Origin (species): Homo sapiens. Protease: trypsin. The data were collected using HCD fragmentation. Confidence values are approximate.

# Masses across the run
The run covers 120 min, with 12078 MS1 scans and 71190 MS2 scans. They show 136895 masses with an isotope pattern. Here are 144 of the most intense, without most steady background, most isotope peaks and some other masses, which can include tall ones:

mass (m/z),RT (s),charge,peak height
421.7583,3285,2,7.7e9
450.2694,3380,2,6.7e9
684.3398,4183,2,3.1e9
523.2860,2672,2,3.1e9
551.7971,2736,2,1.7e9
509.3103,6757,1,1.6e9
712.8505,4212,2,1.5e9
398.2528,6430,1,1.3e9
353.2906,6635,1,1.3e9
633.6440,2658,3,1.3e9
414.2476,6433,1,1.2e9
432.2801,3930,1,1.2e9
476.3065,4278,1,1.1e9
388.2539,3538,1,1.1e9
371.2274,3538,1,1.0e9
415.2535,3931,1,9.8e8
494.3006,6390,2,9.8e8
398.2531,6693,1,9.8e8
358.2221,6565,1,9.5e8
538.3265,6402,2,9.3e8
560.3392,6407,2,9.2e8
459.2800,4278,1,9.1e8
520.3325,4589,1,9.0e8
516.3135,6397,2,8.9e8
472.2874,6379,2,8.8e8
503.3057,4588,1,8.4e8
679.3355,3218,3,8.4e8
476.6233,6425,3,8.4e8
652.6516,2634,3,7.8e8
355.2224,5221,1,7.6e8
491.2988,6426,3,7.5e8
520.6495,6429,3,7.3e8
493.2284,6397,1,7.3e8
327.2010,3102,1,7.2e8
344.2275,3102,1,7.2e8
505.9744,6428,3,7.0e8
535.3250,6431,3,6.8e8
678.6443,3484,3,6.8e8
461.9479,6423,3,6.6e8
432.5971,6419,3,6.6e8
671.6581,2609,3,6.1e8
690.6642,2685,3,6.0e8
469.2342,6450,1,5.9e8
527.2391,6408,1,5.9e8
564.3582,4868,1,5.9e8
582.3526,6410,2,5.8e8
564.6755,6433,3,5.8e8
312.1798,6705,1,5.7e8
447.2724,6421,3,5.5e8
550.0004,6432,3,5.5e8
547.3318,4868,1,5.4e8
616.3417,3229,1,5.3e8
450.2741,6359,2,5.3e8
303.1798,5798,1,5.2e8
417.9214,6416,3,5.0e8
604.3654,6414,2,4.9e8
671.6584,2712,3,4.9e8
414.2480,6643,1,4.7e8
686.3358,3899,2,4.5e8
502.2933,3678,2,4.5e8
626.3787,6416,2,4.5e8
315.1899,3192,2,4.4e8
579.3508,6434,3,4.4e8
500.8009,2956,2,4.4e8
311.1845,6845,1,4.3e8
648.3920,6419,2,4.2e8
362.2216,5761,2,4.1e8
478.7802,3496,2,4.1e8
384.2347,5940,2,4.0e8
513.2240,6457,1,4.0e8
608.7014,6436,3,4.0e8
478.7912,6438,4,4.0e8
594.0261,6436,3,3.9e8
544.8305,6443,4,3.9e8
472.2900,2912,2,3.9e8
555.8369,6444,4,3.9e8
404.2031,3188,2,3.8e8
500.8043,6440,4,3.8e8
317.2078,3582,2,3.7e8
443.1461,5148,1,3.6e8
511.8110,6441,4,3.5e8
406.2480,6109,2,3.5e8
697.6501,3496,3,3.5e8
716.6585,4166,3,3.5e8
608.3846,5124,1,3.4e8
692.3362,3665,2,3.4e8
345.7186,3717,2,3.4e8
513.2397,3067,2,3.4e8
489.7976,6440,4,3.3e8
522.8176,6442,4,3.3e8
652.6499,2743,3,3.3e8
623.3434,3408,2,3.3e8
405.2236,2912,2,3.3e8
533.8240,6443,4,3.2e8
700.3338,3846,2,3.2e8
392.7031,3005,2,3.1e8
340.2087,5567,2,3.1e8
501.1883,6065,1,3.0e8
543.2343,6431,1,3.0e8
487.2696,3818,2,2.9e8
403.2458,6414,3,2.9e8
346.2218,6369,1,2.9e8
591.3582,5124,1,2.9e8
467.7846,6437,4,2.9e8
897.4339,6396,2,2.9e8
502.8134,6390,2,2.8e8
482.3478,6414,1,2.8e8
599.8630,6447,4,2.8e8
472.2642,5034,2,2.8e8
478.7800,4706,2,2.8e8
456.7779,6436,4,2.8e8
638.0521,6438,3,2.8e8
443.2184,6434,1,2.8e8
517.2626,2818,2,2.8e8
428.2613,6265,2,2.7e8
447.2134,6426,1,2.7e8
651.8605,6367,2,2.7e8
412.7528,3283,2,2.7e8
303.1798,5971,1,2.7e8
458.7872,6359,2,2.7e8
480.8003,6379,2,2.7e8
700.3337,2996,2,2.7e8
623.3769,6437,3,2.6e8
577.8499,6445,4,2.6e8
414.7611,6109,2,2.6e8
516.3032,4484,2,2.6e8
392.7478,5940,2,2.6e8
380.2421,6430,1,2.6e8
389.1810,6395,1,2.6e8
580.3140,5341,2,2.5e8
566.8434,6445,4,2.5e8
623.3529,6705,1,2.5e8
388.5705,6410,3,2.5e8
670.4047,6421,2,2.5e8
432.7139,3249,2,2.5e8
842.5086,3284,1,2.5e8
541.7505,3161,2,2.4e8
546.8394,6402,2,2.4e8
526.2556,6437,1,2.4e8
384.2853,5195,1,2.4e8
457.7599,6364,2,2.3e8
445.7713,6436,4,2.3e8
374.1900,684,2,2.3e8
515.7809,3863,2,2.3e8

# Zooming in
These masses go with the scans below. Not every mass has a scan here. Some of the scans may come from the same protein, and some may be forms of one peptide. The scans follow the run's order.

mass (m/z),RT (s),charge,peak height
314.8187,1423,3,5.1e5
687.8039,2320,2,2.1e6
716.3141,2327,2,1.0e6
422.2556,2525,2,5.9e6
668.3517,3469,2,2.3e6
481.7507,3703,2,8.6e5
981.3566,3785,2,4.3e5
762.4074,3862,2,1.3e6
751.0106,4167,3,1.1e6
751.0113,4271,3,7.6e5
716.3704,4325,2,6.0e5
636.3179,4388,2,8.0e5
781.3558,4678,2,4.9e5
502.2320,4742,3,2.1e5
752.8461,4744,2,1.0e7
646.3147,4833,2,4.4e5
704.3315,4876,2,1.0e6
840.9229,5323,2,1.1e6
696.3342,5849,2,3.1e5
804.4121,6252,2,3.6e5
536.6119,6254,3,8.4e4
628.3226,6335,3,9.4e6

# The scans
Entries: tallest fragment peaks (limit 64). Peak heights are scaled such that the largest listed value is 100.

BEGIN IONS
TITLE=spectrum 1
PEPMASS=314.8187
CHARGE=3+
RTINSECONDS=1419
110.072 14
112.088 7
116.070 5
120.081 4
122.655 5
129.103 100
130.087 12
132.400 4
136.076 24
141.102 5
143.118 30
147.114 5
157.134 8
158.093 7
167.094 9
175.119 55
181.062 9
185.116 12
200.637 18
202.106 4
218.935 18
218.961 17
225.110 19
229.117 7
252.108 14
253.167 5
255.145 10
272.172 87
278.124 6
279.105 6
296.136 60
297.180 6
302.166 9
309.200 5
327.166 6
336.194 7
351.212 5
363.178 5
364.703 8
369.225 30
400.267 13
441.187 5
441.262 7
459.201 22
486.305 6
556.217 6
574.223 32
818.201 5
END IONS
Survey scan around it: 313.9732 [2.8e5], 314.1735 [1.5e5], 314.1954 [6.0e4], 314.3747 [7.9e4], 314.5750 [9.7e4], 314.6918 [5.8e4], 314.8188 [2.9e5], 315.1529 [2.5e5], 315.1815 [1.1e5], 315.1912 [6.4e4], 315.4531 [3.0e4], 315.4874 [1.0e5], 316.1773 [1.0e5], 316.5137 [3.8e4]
Interpretation: TH(cam)YDPPR
Assignment confidence: possible, 40%
Competing matches: (cam)-THYDPPR - unlikely, 35%
Same sequence; the site is what is uncertain.
From: Heterogeneous nuclear ribonucleoprotein H (HNRNPH1, P31943) (or a close relative), if the peptide is right
Assignments for the leading candidate:
y1+	175.119
y2+	272.172
y3+	369.225
y3++	185.116
b2+	296.136
b3+	459.201
b4+	574.223
y1-NH3+	158.093
y2-NH3+	255.145
y3-H2O+	351.212
b2-H2O+	278.124
b3-H2O+	441.187
b4-H2O+	556.217
Imm-H	110.072
Imm-R-NH3	112.088
Imm-Y	136.076

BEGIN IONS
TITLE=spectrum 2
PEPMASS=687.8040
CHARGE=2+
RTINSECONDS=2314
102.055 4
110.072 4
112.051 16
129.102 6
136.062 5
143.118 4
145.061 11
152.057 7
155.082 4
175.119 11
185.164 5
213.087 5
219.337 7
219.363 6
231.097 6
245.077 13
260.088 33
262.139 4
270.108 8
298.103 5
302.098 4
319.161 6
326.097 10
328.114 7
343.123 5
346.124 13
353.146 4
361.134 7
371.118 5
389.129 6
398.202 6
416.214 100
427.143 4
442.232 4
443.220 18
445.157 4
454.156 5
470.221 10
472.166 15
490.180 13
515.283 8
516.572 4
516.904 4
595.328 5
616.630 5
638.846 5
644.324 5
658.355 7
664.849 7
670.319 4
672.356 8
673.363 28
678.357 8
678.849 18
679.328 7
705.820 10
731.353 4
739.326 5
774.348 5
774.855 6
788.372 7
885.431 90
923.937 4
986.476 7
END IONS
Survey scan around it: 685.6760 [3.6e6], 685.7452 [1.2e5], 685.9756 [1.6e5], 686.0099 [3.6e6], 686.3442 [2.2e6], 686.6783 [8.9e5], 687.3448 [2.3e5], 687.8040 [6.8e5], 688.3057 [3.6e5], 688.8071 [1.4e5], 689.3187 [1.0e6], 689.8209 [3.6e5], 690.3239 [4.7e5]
Interpretation: SGDETPGSEVPGDK
Assignment confidence: confident, 99%
Competing matches: none in contention
From: Heterogeneous nuclear ribonucleoprotein U-like protein 2 (HNRNPUL2, Q1KMD3)
Assignments:
y2+	262.139
y3+	319.161
y4+	416.214
y5+	515.283
y6+	644.324
y7+	731.353
y8+	788.372
y9+	885.431
y9++	443.220
y10+	986.476
b2+	145.061
b3+	260.088
b4+	389.129
b5+	490.180
y1-H2O+	129.102
y4-H2O+	398.202
b4-H2O+	371.118
b5-H2O+	472.166
a4+	361.134
internal PG	155.082
internal ET-H2O	213.087
internal ET	231.097
internal DE	245.077
internal PGD	270.108
internal GDE	302.098
internal DET-H2O	328.114
internal DET	346.124
internal PGSEV	470.221
Imm-E	102.055

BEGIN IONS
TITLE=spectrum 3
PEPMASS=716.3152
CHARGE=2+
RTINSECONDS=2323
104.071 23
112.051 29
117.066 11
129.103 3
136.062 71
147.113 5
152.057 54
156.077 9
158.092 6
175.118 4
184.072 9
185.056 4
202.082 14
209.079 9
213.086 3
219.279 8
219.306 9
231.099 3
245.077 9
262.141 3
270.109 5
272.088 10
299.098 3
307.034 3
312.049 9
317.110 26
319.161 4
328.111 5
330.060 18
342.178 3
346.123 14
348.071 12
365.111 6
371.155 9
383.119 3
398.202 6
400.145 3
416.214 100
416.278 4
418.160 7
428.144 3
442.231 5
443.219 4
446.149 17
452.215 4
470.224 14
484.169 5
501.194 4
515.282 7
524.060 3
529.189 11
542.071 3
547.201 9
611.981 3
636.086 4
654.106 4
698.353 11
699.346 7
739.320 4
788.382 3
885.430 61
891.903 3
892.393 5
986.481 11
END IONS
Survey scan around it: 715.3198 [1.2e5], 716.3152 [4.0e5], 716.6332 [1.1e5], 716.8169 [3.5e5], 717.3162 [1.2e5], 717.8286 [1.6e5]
Compared with scan 2, this peptide measures about 57.02 Da heavier. Recurring here: that scan's y2+, y3+, y4+, y5+, y8+, y9+, y9++ and y10+. Moved by the same mass: that scan's b2+ to 202.082, b3+ to 317.110, b4+ to 446.149, b5+ to 547.201.
Interpretation: (cam)-SGDETPGSEVPGDK
Assignment confidence: likely, 70%
Competing matches: none in contention
From: Heterogeneous nuclear ribonucleoprotein U-like protein 2 (HNRNPUL2, Q1KMD3), if the peptide is right
Assignments:
y1+	147.113
y2+	262.141
y3+	319.161
y4+	416.214
y5+	515.282
y8+	788.382
y9+	885.430
y9++	443.219
y10+	986.481
b2+	202.082
b3+	317.110
b4+	446.149
b5+	547.201
y1-H2O+	129.103
y4-H2O+	398.202
b2-H2O+	184.072
b3-H2O+	299.098
b4-H2O+	428.144
b5-H2O+	529.189
a1+	117.066
a4+	418.160
internal ET-H2O	213.086
internal ET	231.099
internal DE	245.077
internal PGD	270.109
internal DET-H2O	328.111
internal DET	346.123
internal PGSE	371.155
internal PGSEV	470.224

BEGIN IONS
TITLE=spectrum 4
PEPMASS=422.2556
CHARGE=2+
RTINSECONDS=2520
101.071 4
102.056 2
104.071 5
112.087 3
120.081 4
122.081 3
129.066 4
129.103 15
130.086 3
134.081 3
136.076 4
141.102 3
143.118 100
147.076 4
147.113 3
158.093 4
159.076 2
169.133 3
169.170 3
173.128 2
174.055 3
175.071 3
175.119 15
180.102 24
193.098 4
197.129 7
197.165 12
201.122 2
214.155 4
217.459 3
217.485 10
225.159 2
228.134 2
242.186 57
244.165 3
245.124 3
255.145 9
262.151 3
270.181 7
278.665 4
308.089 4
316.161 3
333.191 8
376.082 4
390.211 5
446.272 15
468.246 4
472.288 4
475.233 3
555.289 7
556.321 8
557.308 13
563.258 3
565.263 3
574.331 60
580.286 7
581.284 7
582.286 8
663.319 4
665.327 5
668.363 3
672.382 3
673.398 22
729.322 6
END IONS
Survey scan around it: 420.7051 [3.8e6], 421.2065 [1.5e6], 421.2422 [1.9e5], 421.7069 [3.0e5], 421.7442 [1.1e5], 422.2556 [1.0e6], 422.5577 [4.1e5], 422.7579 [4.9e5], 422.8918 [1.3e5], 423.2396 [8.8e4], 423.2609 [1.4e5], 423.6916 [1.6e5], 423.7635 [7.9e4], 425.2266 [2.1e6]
Interpretation: (cam)-LVQIASR
Assignment confidence: probable, 85%
Competing matches: none in contention
From: Heterogeneous nuclear ribonucleoprotein U-like protein 2 (HNRNPUL2, Q1KMD3)
Assignments:
y1+	175.119
y2+	262.151
y3+	333.191
y4+	446.272
y5+	574.331
y6+	673.398
b2+	270.181
y1-NH3+	158.093
y2-NH3+	245.124
y3-NH3+	316.161
y5-H2O+	556.321
y5-NH3+	557.308
y5-H2O++	278.665
a1+	143.118
a2+	242.186
internal AS	159.076
internal VQ	228.134
Imm-Q	101.071
Imm-R-NH3	112.087

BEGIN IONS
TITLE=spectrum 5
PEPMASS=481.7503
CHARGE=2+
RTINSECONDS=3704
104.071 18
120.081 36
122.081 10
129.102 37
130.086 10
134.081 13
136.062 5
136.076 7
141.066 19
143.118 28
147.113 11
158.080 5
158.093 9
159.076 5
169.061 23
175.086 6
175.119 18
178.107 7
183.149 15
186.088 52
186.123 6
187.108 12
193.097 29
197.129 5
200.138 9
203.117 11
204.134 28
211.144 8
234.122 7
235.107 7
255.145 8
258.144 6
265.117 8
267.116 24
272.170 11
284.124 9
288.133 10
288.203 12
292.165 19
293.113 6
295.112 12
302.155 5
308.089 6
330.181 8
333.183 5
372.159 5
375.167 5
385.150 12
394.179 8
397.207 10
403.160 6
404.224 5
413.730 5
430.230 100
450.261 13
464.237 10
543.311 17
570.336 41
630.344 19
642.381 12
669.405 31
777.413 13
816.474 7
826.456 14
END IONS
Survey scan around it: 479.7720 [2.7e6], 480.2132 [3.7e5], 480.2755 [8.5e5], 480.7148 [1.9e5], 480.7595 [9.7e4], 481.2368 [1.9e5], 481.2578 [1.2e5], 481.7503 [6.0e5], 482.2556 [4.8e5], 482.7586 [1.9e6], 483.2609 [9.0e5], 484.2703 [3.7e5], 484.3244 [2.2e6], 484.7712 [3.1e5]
Interpretation: ANFSLPE(cam)K
Assignment confidence: likely, 65%
Competing matches: none in contention
From: Heterogeneous nuclear ribonucleoprotein U-like protein 2 (HNRNPUL2, Q1KMD3), if the peptide is right
Assignments:
y1+	147.113
y3+	430.230
y4+	543.311
y5+	630.344
y6+	777.413
b2+	186.088
y1-H2O+	129.102
y1-NH3+	130.086
b2-NH3+	169.061
b4-NH3+	403.160
a2+	158.093
internal LPE(cam)	397.207
Imm-F	120.081

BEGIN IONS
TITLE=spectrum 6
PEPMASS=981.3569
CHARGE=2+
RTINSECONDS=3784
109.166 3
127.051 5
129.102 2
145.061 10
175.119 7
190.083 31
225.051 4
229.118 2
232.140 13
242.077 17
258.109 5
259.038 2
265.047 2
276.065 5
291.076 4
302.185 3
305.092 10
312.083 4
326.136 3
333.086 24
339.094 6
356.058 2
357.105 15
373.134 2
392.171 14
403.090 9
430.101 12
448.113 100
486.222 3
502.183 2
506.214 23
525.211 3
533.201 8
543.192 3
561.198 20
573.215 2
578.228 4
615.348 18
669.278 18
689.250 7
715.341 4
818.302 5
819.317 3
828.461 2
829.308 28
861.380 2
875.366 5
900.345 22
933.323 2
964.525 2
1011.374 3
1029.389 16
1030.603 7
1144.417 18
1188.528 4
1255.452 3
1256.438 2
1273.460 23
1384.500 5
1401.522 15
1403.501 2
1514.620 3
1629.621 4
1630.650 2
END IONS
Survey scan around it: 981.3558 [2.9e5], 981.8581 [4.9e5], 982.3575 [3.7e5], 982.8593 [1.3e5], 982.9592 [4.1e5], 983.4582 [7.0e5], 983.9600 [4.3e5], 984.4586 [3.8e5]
Interpretation: (cam)-DC(cam)DLQEDEAC(cam)YNC(cam)GR
Assignment confidence: possible, 55%
Competing matches: D(cam)C(cam)DLQEDEAC(cam)YNC(cam)GR - unlikely, 25%; DC(cam)D(cam)LQEDEAC(cam)YNC(cam)GR - unlikely, 10%
Same sequence; the site is what is uncertain.
From: Isoform 4 of CCHC-type zinc finger nucleic acid binding protein (CNBP, P62633-4)
Assignments for the leading candidate:
y1+	175.119
y2+	232.140
y3+	392.171
y4+	506.214
y5+	669.278
y6+	829.308
y7+	900.345
y8+	1029.389
y9+	1144.417
y10+	1273.460
y11+	1401.522
y13+	1629.621
b2+	333.086
b3+	448.113
b4+	561.198
b5+	689.250
b6+	818.302
b7+	933.323
y8-H2O+	1011.374
y10-H2O+	1255.452
y10-NH3+	1256.438
y11-NH3+	1384.500
b3-H2O+	430.101
b4-H2O+	543.192
a1+	145.061
a2+	305.092
a4+	533.201
internal DL	229.118
internal QE	258.109
internal C(cam)D	276.065
internal QED	373.134
internal DLQE	486.222

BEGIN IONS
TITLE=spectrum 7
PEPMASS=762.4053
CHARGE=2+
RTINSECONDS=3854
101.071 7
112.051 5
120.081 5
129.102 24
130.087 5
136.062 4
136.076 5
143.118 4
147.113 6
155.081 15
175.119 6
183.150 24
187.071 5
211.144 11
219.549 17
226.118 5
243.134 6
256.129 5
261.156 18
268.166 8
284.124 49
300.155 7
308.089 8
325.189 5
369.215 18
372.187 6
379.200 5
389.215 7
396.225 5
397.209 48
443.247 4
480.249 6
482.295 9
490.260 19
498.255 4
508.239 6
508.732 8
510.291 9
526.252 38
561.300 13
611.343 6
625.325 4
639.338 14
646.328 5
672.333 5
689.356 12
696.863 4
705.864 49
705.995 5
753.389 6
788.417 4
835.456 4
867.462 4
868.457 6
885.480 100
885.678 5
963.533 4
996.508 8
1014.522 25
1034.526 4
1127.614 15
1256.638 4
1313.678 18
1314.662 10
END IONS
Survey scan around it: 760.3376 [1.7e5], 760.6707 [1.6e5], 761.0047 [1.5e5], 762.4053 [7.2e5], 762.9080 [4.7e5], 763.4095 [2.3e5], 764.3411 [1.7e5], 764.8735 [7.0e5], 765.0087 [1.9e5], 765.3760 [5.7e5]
Interpretation: LPGELEPVQATQNK
Assignment confidence: confident, 99%
Competing matches: none in contention
From: Eukaryotic translation initiation factor 3 subunit G (EIF3G, O75821)
Assignments:
y1+	147.113
y2+	261.156
y3+	389.215
y4+	490.260
y5+	561.300
y6+	689.356
y8+	885.480
y8++	443.247
y9+	1014.522
y10+	1127.614
y11+	1256.638
y12+	1313.678
y13++	705.864
b2+	211.144
b3+	268.166
b4+	397.209
b5+	510.291
b6+	639.338
b8+	835.456
y1-H2O+	129.102
y1-NH3+	130.087
y3-NH3+	372.187
y6-NH3+	672.333
y8-H2O+	867.462
y8-NH3+	868.457
y9-H2O+	996.508
y13-H2O++	696.863
b4-H2O+	379.200
a2+	183.150
a4+	369.215
a5+	482.295
a6+	611.343
internal PG	155.081
internal GE	187.071
internal EL	243.134
internal PGE	284.124
internal GEL	300.155
internal PVQ	325.189
internal PVQA	396.225
internal PGELE	526.252
Imm-Q	101.071

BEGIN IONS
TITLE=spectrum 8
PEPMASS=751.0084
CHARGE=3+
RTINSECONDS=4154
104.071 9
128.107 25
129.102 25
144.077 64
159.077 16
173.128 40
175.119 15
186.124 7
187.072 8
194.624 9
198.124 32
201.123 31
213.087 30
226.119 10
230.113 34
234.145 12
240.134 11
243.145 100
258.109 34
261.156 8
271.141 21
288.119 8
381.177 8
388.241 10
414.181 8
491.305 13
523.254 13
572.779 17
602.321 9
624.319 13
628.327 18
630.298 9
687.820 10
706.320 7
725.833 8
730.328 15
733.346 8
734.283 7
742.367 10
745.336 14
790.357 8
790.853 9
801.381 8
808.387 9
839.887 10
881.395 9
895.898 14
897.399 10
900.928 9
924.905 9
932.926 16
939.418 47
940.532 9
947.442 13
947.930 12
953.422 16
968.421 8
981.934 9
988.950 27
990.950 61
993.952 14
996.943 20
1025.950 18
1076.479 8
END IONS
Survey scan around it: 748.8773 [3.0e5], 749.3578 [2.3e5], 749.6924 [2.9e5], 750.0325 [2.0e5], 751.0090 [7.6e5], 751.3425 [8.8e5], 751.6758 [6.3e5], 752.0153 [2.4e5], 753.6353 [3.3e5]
Interpretation: VTGEADVEFATH(cam)EDAVAAM(ox)SK
Assignment confidence: possible, 55%
Competing matches: VTGEADVEFATHE(cam)DAVAAM(ox)SK - unlikely, 20%
Same sequence; the site is what is uncertain.
From: Heterogeneous nuclear ribonucleoprotein H (HNRNPH1, P31943), if the peptide is right
Assignments for the leading candidate:
y2+	234.145
y3+	381.177
y5+	523.254
y8+	808.387
y13++	725.833
y14++	790.357
y15++	839.887
y16++	897.399
y17++	932.926
y19++	1025.950
y20++	1076.479
b2+	201.123
y1-H2O+	129.102
y17-CH4SO++	900.928
y19-CH4SO++	993.952
b3-H2O+	240.134
a2+	173.128
precursor-NH3+++	745.336
internal GEA	258.109
internal TGE	288.119
y14++ isotope	790.853

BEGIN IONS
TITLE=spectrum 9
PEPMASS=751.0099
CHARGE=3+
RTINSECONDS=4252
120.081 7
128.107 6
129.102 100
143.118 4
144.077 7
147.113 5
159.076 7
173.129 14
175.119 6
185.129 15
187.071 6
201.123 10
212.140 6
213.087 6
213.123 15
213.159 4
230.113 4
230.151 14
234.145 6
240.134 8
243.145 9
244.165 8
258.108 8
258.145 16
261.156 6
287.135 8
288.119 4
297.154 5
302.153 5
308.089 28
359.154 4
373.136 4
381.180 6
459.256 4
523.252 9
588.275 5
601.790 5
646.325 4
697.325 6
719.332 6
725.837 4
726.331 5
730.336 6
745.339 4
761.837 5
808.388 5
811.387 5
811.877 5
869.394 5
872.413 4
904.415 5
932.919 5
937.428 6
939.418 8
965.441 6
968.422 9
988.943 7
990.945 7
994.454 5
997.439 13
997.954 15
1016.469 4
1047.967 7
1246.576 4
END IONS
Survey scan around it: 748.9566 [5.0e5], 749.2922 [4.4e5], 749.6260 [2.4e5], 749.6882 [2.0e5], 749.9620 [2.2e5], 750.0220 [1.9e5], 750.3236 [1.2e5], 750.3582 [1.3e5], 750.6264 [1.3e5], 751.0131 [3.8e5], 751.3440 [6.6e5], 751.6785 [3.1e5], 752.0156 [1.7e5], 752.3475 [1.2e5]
Interpretation: (cam)-VTGEADVEFATHEDAVAAM(ox)SK
Assignment confidence: likely, 70%
Competing matches: none in contention
From: Heterogeneous nuclear ribonucleoprotein H (HNRNPH1, P31943), if the peptide is right
Assignments:
y1+	147.113
y2+	234.145
y3+	381.180
y5+	523.252
y8+	808.388
y9+	937.428
y11++	588.275
y12+	1246.576
y13++	697.325
y14++	761.837
y15++	811.387
y17++	904.415
y19++	997.439
y20++	1047.967
b2+	258.145
y5-CH4SO+	459.256
y17-CH4SO++	872.413
y19-CH4SO++	965.441
y19-NH3++	988.943
b2-H2O+	240.134
b3-H2O+	297.154
a1+	129.102
a2+	230.151
precursor-NH3+++	745.339
internal TG	159.076
internal GE	187.071
internal GEA	258.108
internal TGE	288.119
internal TGEA	359.154
internal GEAD	373.136
Imm-F	120.081

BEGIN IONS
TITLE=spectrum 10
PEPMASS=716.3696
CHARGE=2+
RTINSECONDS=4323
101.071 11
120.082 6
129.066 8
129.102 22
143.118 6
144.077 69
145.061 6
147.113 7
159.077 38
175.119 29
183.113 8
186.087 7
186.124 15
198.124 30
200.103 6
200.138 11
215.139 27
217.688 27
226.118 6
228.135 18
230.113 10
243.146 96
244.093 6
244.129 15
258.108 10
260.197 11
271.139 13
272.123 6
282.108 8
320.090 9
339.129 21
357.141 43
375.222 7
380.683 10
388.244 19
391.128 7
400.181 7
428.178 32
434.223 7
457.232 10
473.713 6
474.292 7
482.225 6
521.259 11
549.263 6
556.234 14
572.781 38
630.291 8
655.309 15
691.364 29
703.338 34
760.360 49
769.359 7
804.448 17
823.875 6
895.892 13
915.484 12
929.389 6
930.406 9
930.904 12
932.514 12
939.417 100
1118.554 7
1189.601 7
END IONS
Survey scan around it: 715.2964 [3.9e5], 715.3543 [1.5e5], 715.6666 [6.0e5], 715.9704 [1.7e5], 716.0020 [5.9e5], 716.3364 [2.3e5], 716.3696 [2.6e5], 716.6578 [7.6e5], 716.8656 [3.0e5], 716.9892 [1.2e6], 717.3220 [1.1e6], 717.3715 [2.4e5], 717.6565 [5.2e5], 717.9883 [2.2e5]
Interpretation: ELAE(cam)QLGLSTGEK
Assignment confidence: possible, 40%
Competing matches: none in contention
From: Eukaryotic translation initiation factor 3 subunit G (EIF3G, O75821), if the peptide is right
Assignments:
y1+	147.113
y4+	434.223
y5+	521.259
y7+	691.364
y8+	804.448
y9+	932.514
y10+	1118.554
y11+	1189.601
y1-H2O+	129.102
y9-NH3+	915.484
b4-H2O+	482.225
a2+	215.139
Imm-Q	101.071

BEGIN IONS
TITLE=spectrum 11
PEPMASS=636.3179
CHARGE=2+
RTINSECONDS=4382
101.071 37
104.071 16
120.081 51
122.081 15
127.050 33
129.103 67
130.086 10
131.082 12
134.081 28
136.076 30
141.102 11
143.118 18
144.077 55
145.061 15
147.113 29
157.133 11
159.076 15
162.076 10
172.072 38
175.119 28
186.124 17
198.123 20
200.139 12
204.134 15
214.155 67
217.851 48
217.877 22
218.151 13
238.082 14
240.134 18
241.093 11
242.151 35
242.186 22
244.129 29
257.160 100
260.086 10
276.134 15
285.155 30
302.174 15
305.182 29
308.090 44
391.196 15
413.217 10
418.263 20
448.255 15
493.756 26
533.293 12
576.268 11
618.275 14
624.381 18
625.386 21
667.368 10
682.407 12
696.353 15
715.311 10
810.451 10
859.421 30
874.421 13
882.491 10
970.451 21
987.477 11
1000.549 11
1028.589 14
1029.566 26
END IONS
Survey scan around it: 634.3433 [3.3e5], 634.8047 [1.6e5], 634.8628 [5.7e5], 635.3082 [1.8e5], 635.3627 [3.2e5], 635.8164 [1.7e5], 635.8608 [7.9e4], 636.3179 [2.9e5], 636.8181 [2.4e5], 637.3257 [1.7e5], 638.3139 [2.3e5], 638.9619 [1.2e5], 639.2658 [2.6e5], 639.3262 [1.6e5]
Interpretation: not identified

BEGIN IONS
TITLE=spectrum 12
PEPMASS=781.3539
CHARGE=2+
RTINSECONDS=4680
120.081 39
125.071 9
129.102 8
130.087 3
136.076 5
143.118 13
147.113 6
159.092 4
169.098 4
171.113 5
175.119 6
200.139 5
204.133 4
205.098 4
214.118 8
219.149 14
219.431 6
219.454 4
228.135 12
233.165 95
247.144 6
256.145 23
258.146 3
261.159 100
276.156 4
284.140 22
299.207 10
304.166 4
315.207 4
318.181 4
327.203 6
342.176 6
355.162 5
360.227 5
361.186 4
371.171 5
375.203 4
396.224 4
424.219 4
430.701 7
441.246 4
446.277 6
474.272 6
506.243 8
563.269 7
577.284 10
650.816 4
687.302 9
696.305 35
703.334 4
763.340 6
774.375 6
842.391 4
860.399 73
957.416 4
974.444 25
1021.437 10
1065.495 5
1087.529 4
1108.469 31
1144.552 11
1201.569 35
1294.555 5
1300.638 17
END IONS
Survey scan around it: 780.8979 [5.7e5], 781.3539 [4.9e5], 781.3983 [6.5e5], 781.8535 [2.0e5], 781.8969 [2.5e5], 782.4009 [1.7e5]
Interpretation: GLPWSC(cam)SADE(cam)VQR
Assignment confidence: possible, 40%
Competing matches: GLPWSC(cam)SAD(cam)EVQR - unlikely, 30%
Same sequence; the site is what is uncertain.
From: Heterogeneous nuclear ribonucleoprotein H (HNRNPH1, P31943), if the peptide is right
Assignments for the leading candidate:
y1+	175.119
y5+	703.334
y6+	774.375
y8+	1021.437
y9+	1108.469
y10+	1294.555
y11++	696.305
b2+	171.113
y11-H2O++	687.302
a2+	143.118
Imm-W	159.092

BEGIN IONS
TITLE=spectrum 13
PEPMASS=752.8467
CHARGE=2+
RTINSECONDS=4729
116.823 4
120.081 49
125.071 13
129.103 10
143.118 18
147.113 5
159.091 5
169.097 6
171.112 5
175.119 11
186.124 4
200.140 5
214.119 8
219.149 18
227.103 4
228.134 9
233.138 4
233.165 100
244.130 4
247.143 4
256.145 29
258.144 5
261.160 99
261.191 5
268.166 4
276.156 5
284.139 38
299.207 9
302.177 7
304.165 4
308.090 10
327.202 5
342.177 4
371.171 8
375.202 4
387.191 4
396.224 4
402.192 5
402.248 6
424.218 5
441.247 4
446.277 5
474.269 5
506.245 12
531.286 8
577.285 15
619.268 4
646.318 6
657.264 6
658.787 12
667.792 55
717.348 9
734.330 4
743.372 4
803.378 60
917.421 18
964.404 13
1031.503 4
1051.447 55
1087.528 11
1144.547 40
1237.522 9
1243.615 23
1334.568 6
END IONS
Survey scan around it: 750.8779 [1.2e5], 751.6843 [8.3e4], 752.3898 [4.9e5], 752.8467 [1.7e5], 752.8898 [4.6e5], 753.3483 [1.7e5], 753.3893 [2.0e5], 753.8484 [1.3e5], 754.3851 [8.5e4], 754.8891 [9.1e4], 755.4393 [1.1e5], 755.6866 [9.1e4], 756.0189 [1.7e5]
Interpretation: GLPWSC(cam)SADEVQR
Assignment confidence: confident, 99%
Competing matches: none in contention
From: Heterogeneous nuclear ribonucleoprotein H (HNRNPH1, P31943)
Assignments:
y1+	175.119
y3+	402.248
y4+	531.286
y5+	646.318
y6+	717.348
y8+	964.404
y9+	1051.447
y10+	1237.522
y10++	619.268
y11+	1334.568
y11++	667.792
b2+	171.112
b3+	268.166
y11-H2O++	658.787
a2+	143.118
internal PWS	371.171
Imm-W	159.091
Apparently also in the isolation window: IFVGGLNPEATEEK (2+), giving y1+ 147.113, b2+ 261.160, y2+ 276.156, b5+ 474.269, y4+ 506.245, y5+ 577.285, y7+ 803.378, y8+ 917.421, y10+ 1087.528, y11+ 1144.547, y12+ 1243.615

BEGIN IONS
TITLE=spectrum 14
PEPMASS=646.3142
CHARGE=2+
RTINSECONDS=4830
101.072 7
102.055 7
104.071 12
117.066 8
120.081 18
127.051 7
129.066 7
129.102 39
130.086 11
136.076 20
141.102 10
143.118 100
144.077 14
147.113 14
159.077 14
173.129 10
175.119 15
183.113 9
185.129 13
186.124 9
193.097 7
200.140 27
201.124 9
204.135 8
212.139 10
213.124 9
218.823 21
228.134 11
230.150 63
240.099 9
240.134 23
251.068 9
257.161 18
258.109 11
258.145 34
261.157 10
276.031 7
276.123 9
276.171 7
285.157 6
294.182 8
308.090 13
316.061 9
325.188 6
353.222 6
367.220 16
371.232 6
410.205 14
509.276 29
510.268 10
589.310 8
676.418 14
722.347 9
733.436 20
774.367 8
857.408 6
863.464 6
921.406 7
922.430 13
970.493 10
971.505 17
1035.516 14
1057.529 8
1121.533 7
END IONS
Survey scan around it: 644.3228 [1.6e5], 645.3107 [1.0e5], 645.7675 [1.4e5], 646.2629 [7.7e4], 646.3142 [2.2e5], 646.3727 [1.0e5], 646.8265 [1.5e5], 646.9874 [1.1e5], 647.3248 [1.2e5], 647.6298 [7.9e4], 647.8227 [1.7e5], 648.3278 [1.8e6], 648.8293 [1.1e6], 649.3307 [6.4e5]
Interpretation: (cam)-ISIM(ox)TYSEFK
Assignment confidence: likely, 70%
Competing matches: none in contention
From: DNA dC->dU-editing enzyme APOBEC-3G (APOBEC3G, Q9HC16), if the peptide is right
Assignments:
y1+	147.113
y2+	294.182
y6+	774.367
y7+	921.406
b2+	258.145
b3+	371.232
y1-H2O+	129.102
y1-NH3+	130.086
y2-H2O+	276.171
y7-CH4SO+	857.408
y8-CH4SO+	970.493
y9-CH4SO+	1057.529
b2-H2O+	240.134
b3-H2O+	353.222
a1+	143.118
a2+	230.150
Imm-E	102.055
Imm-F	120.081
Imm-Y	136.076

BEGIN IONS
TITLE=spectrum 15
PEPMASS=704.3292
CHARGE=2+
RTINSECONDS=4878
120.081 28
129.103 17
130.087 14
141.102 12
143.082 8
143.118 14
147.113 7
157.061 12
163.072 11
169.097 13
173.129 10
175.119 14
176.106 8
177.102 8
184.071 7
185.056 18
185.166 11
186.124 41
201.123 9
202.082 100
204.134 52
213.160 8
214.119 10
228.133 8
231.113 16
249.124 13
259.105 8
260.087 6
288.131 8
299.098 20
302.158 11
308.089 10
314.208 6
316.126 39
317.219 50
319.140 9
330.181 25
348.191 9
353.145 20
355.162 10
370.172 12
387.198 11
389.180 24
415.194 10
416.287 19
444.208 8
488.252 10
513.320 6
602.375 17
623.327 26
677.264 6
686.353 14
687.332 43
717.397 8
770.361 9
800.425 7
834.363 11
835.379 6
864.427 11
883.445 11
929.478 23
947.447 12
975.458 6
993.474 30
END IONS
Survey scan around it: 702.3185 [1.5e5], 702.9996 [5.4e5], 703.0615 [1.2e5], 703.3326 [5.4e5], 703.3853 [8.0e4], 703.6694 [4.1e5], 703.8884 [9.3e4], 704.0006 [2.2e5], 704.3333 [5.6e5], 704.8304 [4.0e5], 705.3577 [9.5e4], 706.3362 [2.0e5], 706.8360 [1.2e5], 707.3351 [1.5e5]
Interpretation: no confident match

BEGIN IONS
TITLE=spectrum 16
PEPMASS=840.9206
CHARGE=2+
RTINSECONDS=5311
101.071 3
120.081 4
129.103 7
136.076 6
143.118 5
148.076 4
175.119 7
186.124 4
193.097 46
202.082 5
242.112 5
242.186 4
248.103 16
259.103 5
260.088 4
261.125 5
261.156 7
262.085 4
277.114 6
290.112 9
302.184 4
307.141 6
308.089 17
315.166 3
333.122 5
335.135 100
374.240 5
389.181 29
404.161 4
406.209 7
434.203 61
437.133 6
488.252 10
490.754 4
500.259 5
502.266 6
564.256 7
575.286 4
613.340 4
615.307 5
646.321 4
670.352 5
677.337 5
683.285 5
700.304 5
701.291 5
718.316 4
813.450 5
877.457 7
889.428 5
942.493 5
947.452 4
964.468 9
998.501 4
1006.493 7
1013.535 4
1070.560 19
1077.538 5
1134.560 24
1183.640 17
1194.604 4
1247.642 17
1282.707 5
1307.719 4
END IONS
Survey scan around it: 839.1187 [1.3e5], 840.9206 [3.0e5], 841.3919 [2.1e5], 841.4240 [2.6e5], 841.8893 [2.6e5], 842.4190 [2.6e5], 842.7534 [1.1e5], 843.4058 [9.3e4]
Interpretation: (cam)-YNVLGAETVLNQM(ox)R
Assignment confidence: likely, 75%
Competing matches: none in contention
From: Heterogeneous nuclear ribonucleoprotein U-like protein 2 (HNRNPUL2, Q1KMD3), if the peptide is right
Assignments:
y1+	175.119
y4+	564.256
y5+	677.337
y7+	877.457
y8+	1006.493
y9+	1077.538
y10+	1134.560
y11+	1247.642
b2+	335.135
b3+	434.203
y4-CH4SO+	500.259
y5-CH4SO+	613.340
y9-CH4SO+	1013.535
y10-CH4SO+	1070.560
y11-CH4SO+	1183.640
y12-CH4SO+	1282.707
a1+	193.097
a2+	307.141
a3+	406.209
Imm-Q	101.071
Imm-Y	136.076

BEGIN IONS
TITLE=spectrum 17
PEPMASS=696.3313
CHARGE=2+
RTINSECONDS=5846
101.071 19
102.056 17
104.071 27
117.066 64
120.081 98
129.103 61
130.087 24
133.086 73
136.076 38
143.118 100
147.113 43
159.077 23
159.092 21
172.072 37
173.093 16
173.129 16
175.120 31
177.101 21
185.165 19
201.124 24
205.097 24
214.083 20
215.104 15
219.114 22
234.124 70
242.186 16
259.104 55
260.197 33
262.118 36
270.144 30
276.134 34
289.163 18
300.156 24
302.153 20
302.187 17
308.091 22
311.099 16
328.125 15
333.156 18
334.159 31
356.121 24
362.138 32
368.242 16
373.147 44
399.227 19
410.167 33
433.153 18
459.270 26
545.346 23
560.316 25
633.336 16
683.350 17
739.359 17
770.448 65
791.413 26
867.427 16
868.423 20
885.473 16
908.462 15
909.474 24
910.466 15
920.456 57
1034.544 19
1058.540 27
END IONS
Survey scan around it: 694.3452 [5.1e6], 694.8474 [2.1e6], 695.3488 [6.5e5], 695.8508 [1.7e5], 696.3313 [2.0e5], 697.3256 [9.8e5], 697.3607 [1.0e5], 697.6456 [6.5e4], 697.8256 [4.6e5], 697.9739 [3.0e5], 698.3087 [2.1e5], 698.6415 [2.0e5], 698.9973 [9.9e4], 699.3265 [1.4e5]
Interpretation: (cam)-SNNVEMDWVLK
Assignment confidence: likely, 65%
Competing matches: none in contention
From: Heterogeneous nuclear ribonucleoprotein H (HNRNPH1, P31943), if the peptide is right
Assignments:
y1+	147.113
y2+	260.197
y4+	545.346
y6+	791.413
y7+	920.456
b2+	259.104
b3+	373.147
y1-H2O+	129.103
y1-NH3+	130.087
y2-H2O+	242.186
b3-NH3+	356.121
a1+	117.066
internal MDW	433.153
Imm-E	102.056
Imm-W	159.092

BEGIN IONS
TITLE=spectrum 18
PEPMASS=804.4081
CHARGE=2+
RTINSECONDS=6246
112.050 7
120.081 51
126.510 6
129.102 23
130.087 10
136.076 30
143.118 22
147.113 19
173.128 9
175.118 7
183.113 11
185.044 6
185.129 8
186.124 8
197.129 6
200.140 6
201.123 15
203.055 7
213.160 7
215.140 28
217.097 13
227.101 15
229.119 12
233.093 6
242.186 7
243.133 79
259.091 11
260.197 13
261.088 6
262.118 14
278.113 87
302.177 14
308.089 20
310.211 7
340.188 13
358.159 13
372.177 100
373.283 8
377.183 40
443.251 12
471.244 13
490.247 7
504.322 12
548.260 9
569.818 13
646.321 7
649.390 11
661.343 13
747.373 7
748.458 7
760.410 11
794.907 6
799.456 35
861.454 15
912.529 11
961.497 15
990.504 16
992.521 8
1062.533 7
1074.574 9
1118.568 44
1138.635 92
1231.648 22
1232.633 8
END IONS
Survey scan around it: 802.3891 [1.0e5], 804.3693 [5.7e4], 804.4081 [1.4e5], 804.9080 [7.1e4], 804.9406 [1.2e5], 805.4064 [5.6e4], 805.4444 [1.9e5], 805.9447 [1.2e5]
Interpretation: YNVLGAETVLNQMR
Assignment confidence: probable, 90%
Competing matches: none in contention
From: Heterogeneous nuclear ribonucleoprotein U-like protein 2 (HNRNPUL2, Q1KMD3)
Assignments:
y1+	175.118
y4+	548.260
y5+	661.343
y6+	760.410
y7+	861.454
y8+	990.504
y10+	1118.568
y11+	1231.648
b2+	278.113
b3+	377.183
b7+	747.373
b2-NH3+	261.088
internal ETVL	443.251
Imm-Y	136.076

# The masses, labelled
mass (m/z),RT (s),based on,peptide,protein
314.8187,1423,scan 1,TH(cam)YDPPR (only a guess),"HNRNPH1 (or a close relative), if the peptide is right"
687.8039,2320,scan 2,SGDETPGSEVPGDK,HNRNPUL2
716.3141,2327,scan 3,(cam)-SGDETPGSEVPGDK (uncertain),"HNRNPUL2, if the peptide is right"
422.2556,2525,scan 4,(cam)-LVQIASR,HNRNPUL2
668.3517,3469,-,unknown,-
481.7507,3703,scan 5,ANFSLPE(cam)K (uncertain),"HNRNPUL2, if the peptide is right"
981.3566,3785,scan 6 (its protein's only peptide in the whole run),(cam)-DC(cam)DLQEDEAC(cam)YNC(cam)GR (site uncertain),CNBP (rests on one peptide)
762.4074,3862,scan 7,LPGELEPVQATQNK,EIF3G
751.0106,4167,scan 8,VTGEADVEFATH(cam)EDAVAAM(ox)SK (uncertain),"HNRNPH1, if the peptide is right"
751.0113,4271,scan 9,(cam)-VTGEADVEFATHEDAVAAM(ox)SK (uncertain),"HNRNPH1, if the peptide is right"
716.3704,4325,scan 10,ELAE(cam)QLGLSTGEK (only a guess),"EIF3G, if the peptide is right"
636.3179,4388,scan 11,unknown,-
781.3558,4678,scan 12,GLPWSC(cam)SADE(cam)VQR (only a guess),"HNRNPH1, if the peptide is right"
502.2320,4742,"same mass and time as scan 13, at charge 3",GLPWSC(cam)SADEVQR,HNRNPH1
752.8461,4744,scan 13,GLPWSC(cam)SADEVQR,HNRNPH1
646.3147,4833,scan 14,(cam)-ISIM(ox)TYSEFK (uncertain),"APOBEC3G, if the peptide is right"
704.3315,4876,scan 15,unknown,-
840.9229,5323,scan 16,(cam)-YNVLGAETVLNQM(ox)R (uncertain),"HNRNPUL2, if the peptide is right"
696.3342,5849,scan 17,(cam)-SNNVEMDWVLK (uncertain),"HNRNPH1, if the peptide is right"
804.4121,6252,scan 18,YNVLGAETVLNQMR,HNRNPUL2
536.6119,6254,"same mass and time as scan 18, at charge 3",YNVLGAETVLNQMR,HNRNPUL2
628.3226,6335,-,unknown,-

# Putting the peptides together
- Scans 2, 4 and 18: 3 peptides of Heterogeneous nuclear ribonucleoprotein U-like protein 2 (HNRNPUL2, Q1KMD3). These scans cover residues 161-174, 481-494 and 522-528 of its 747 residues. Scans 3, 5 and 16 may belong here too.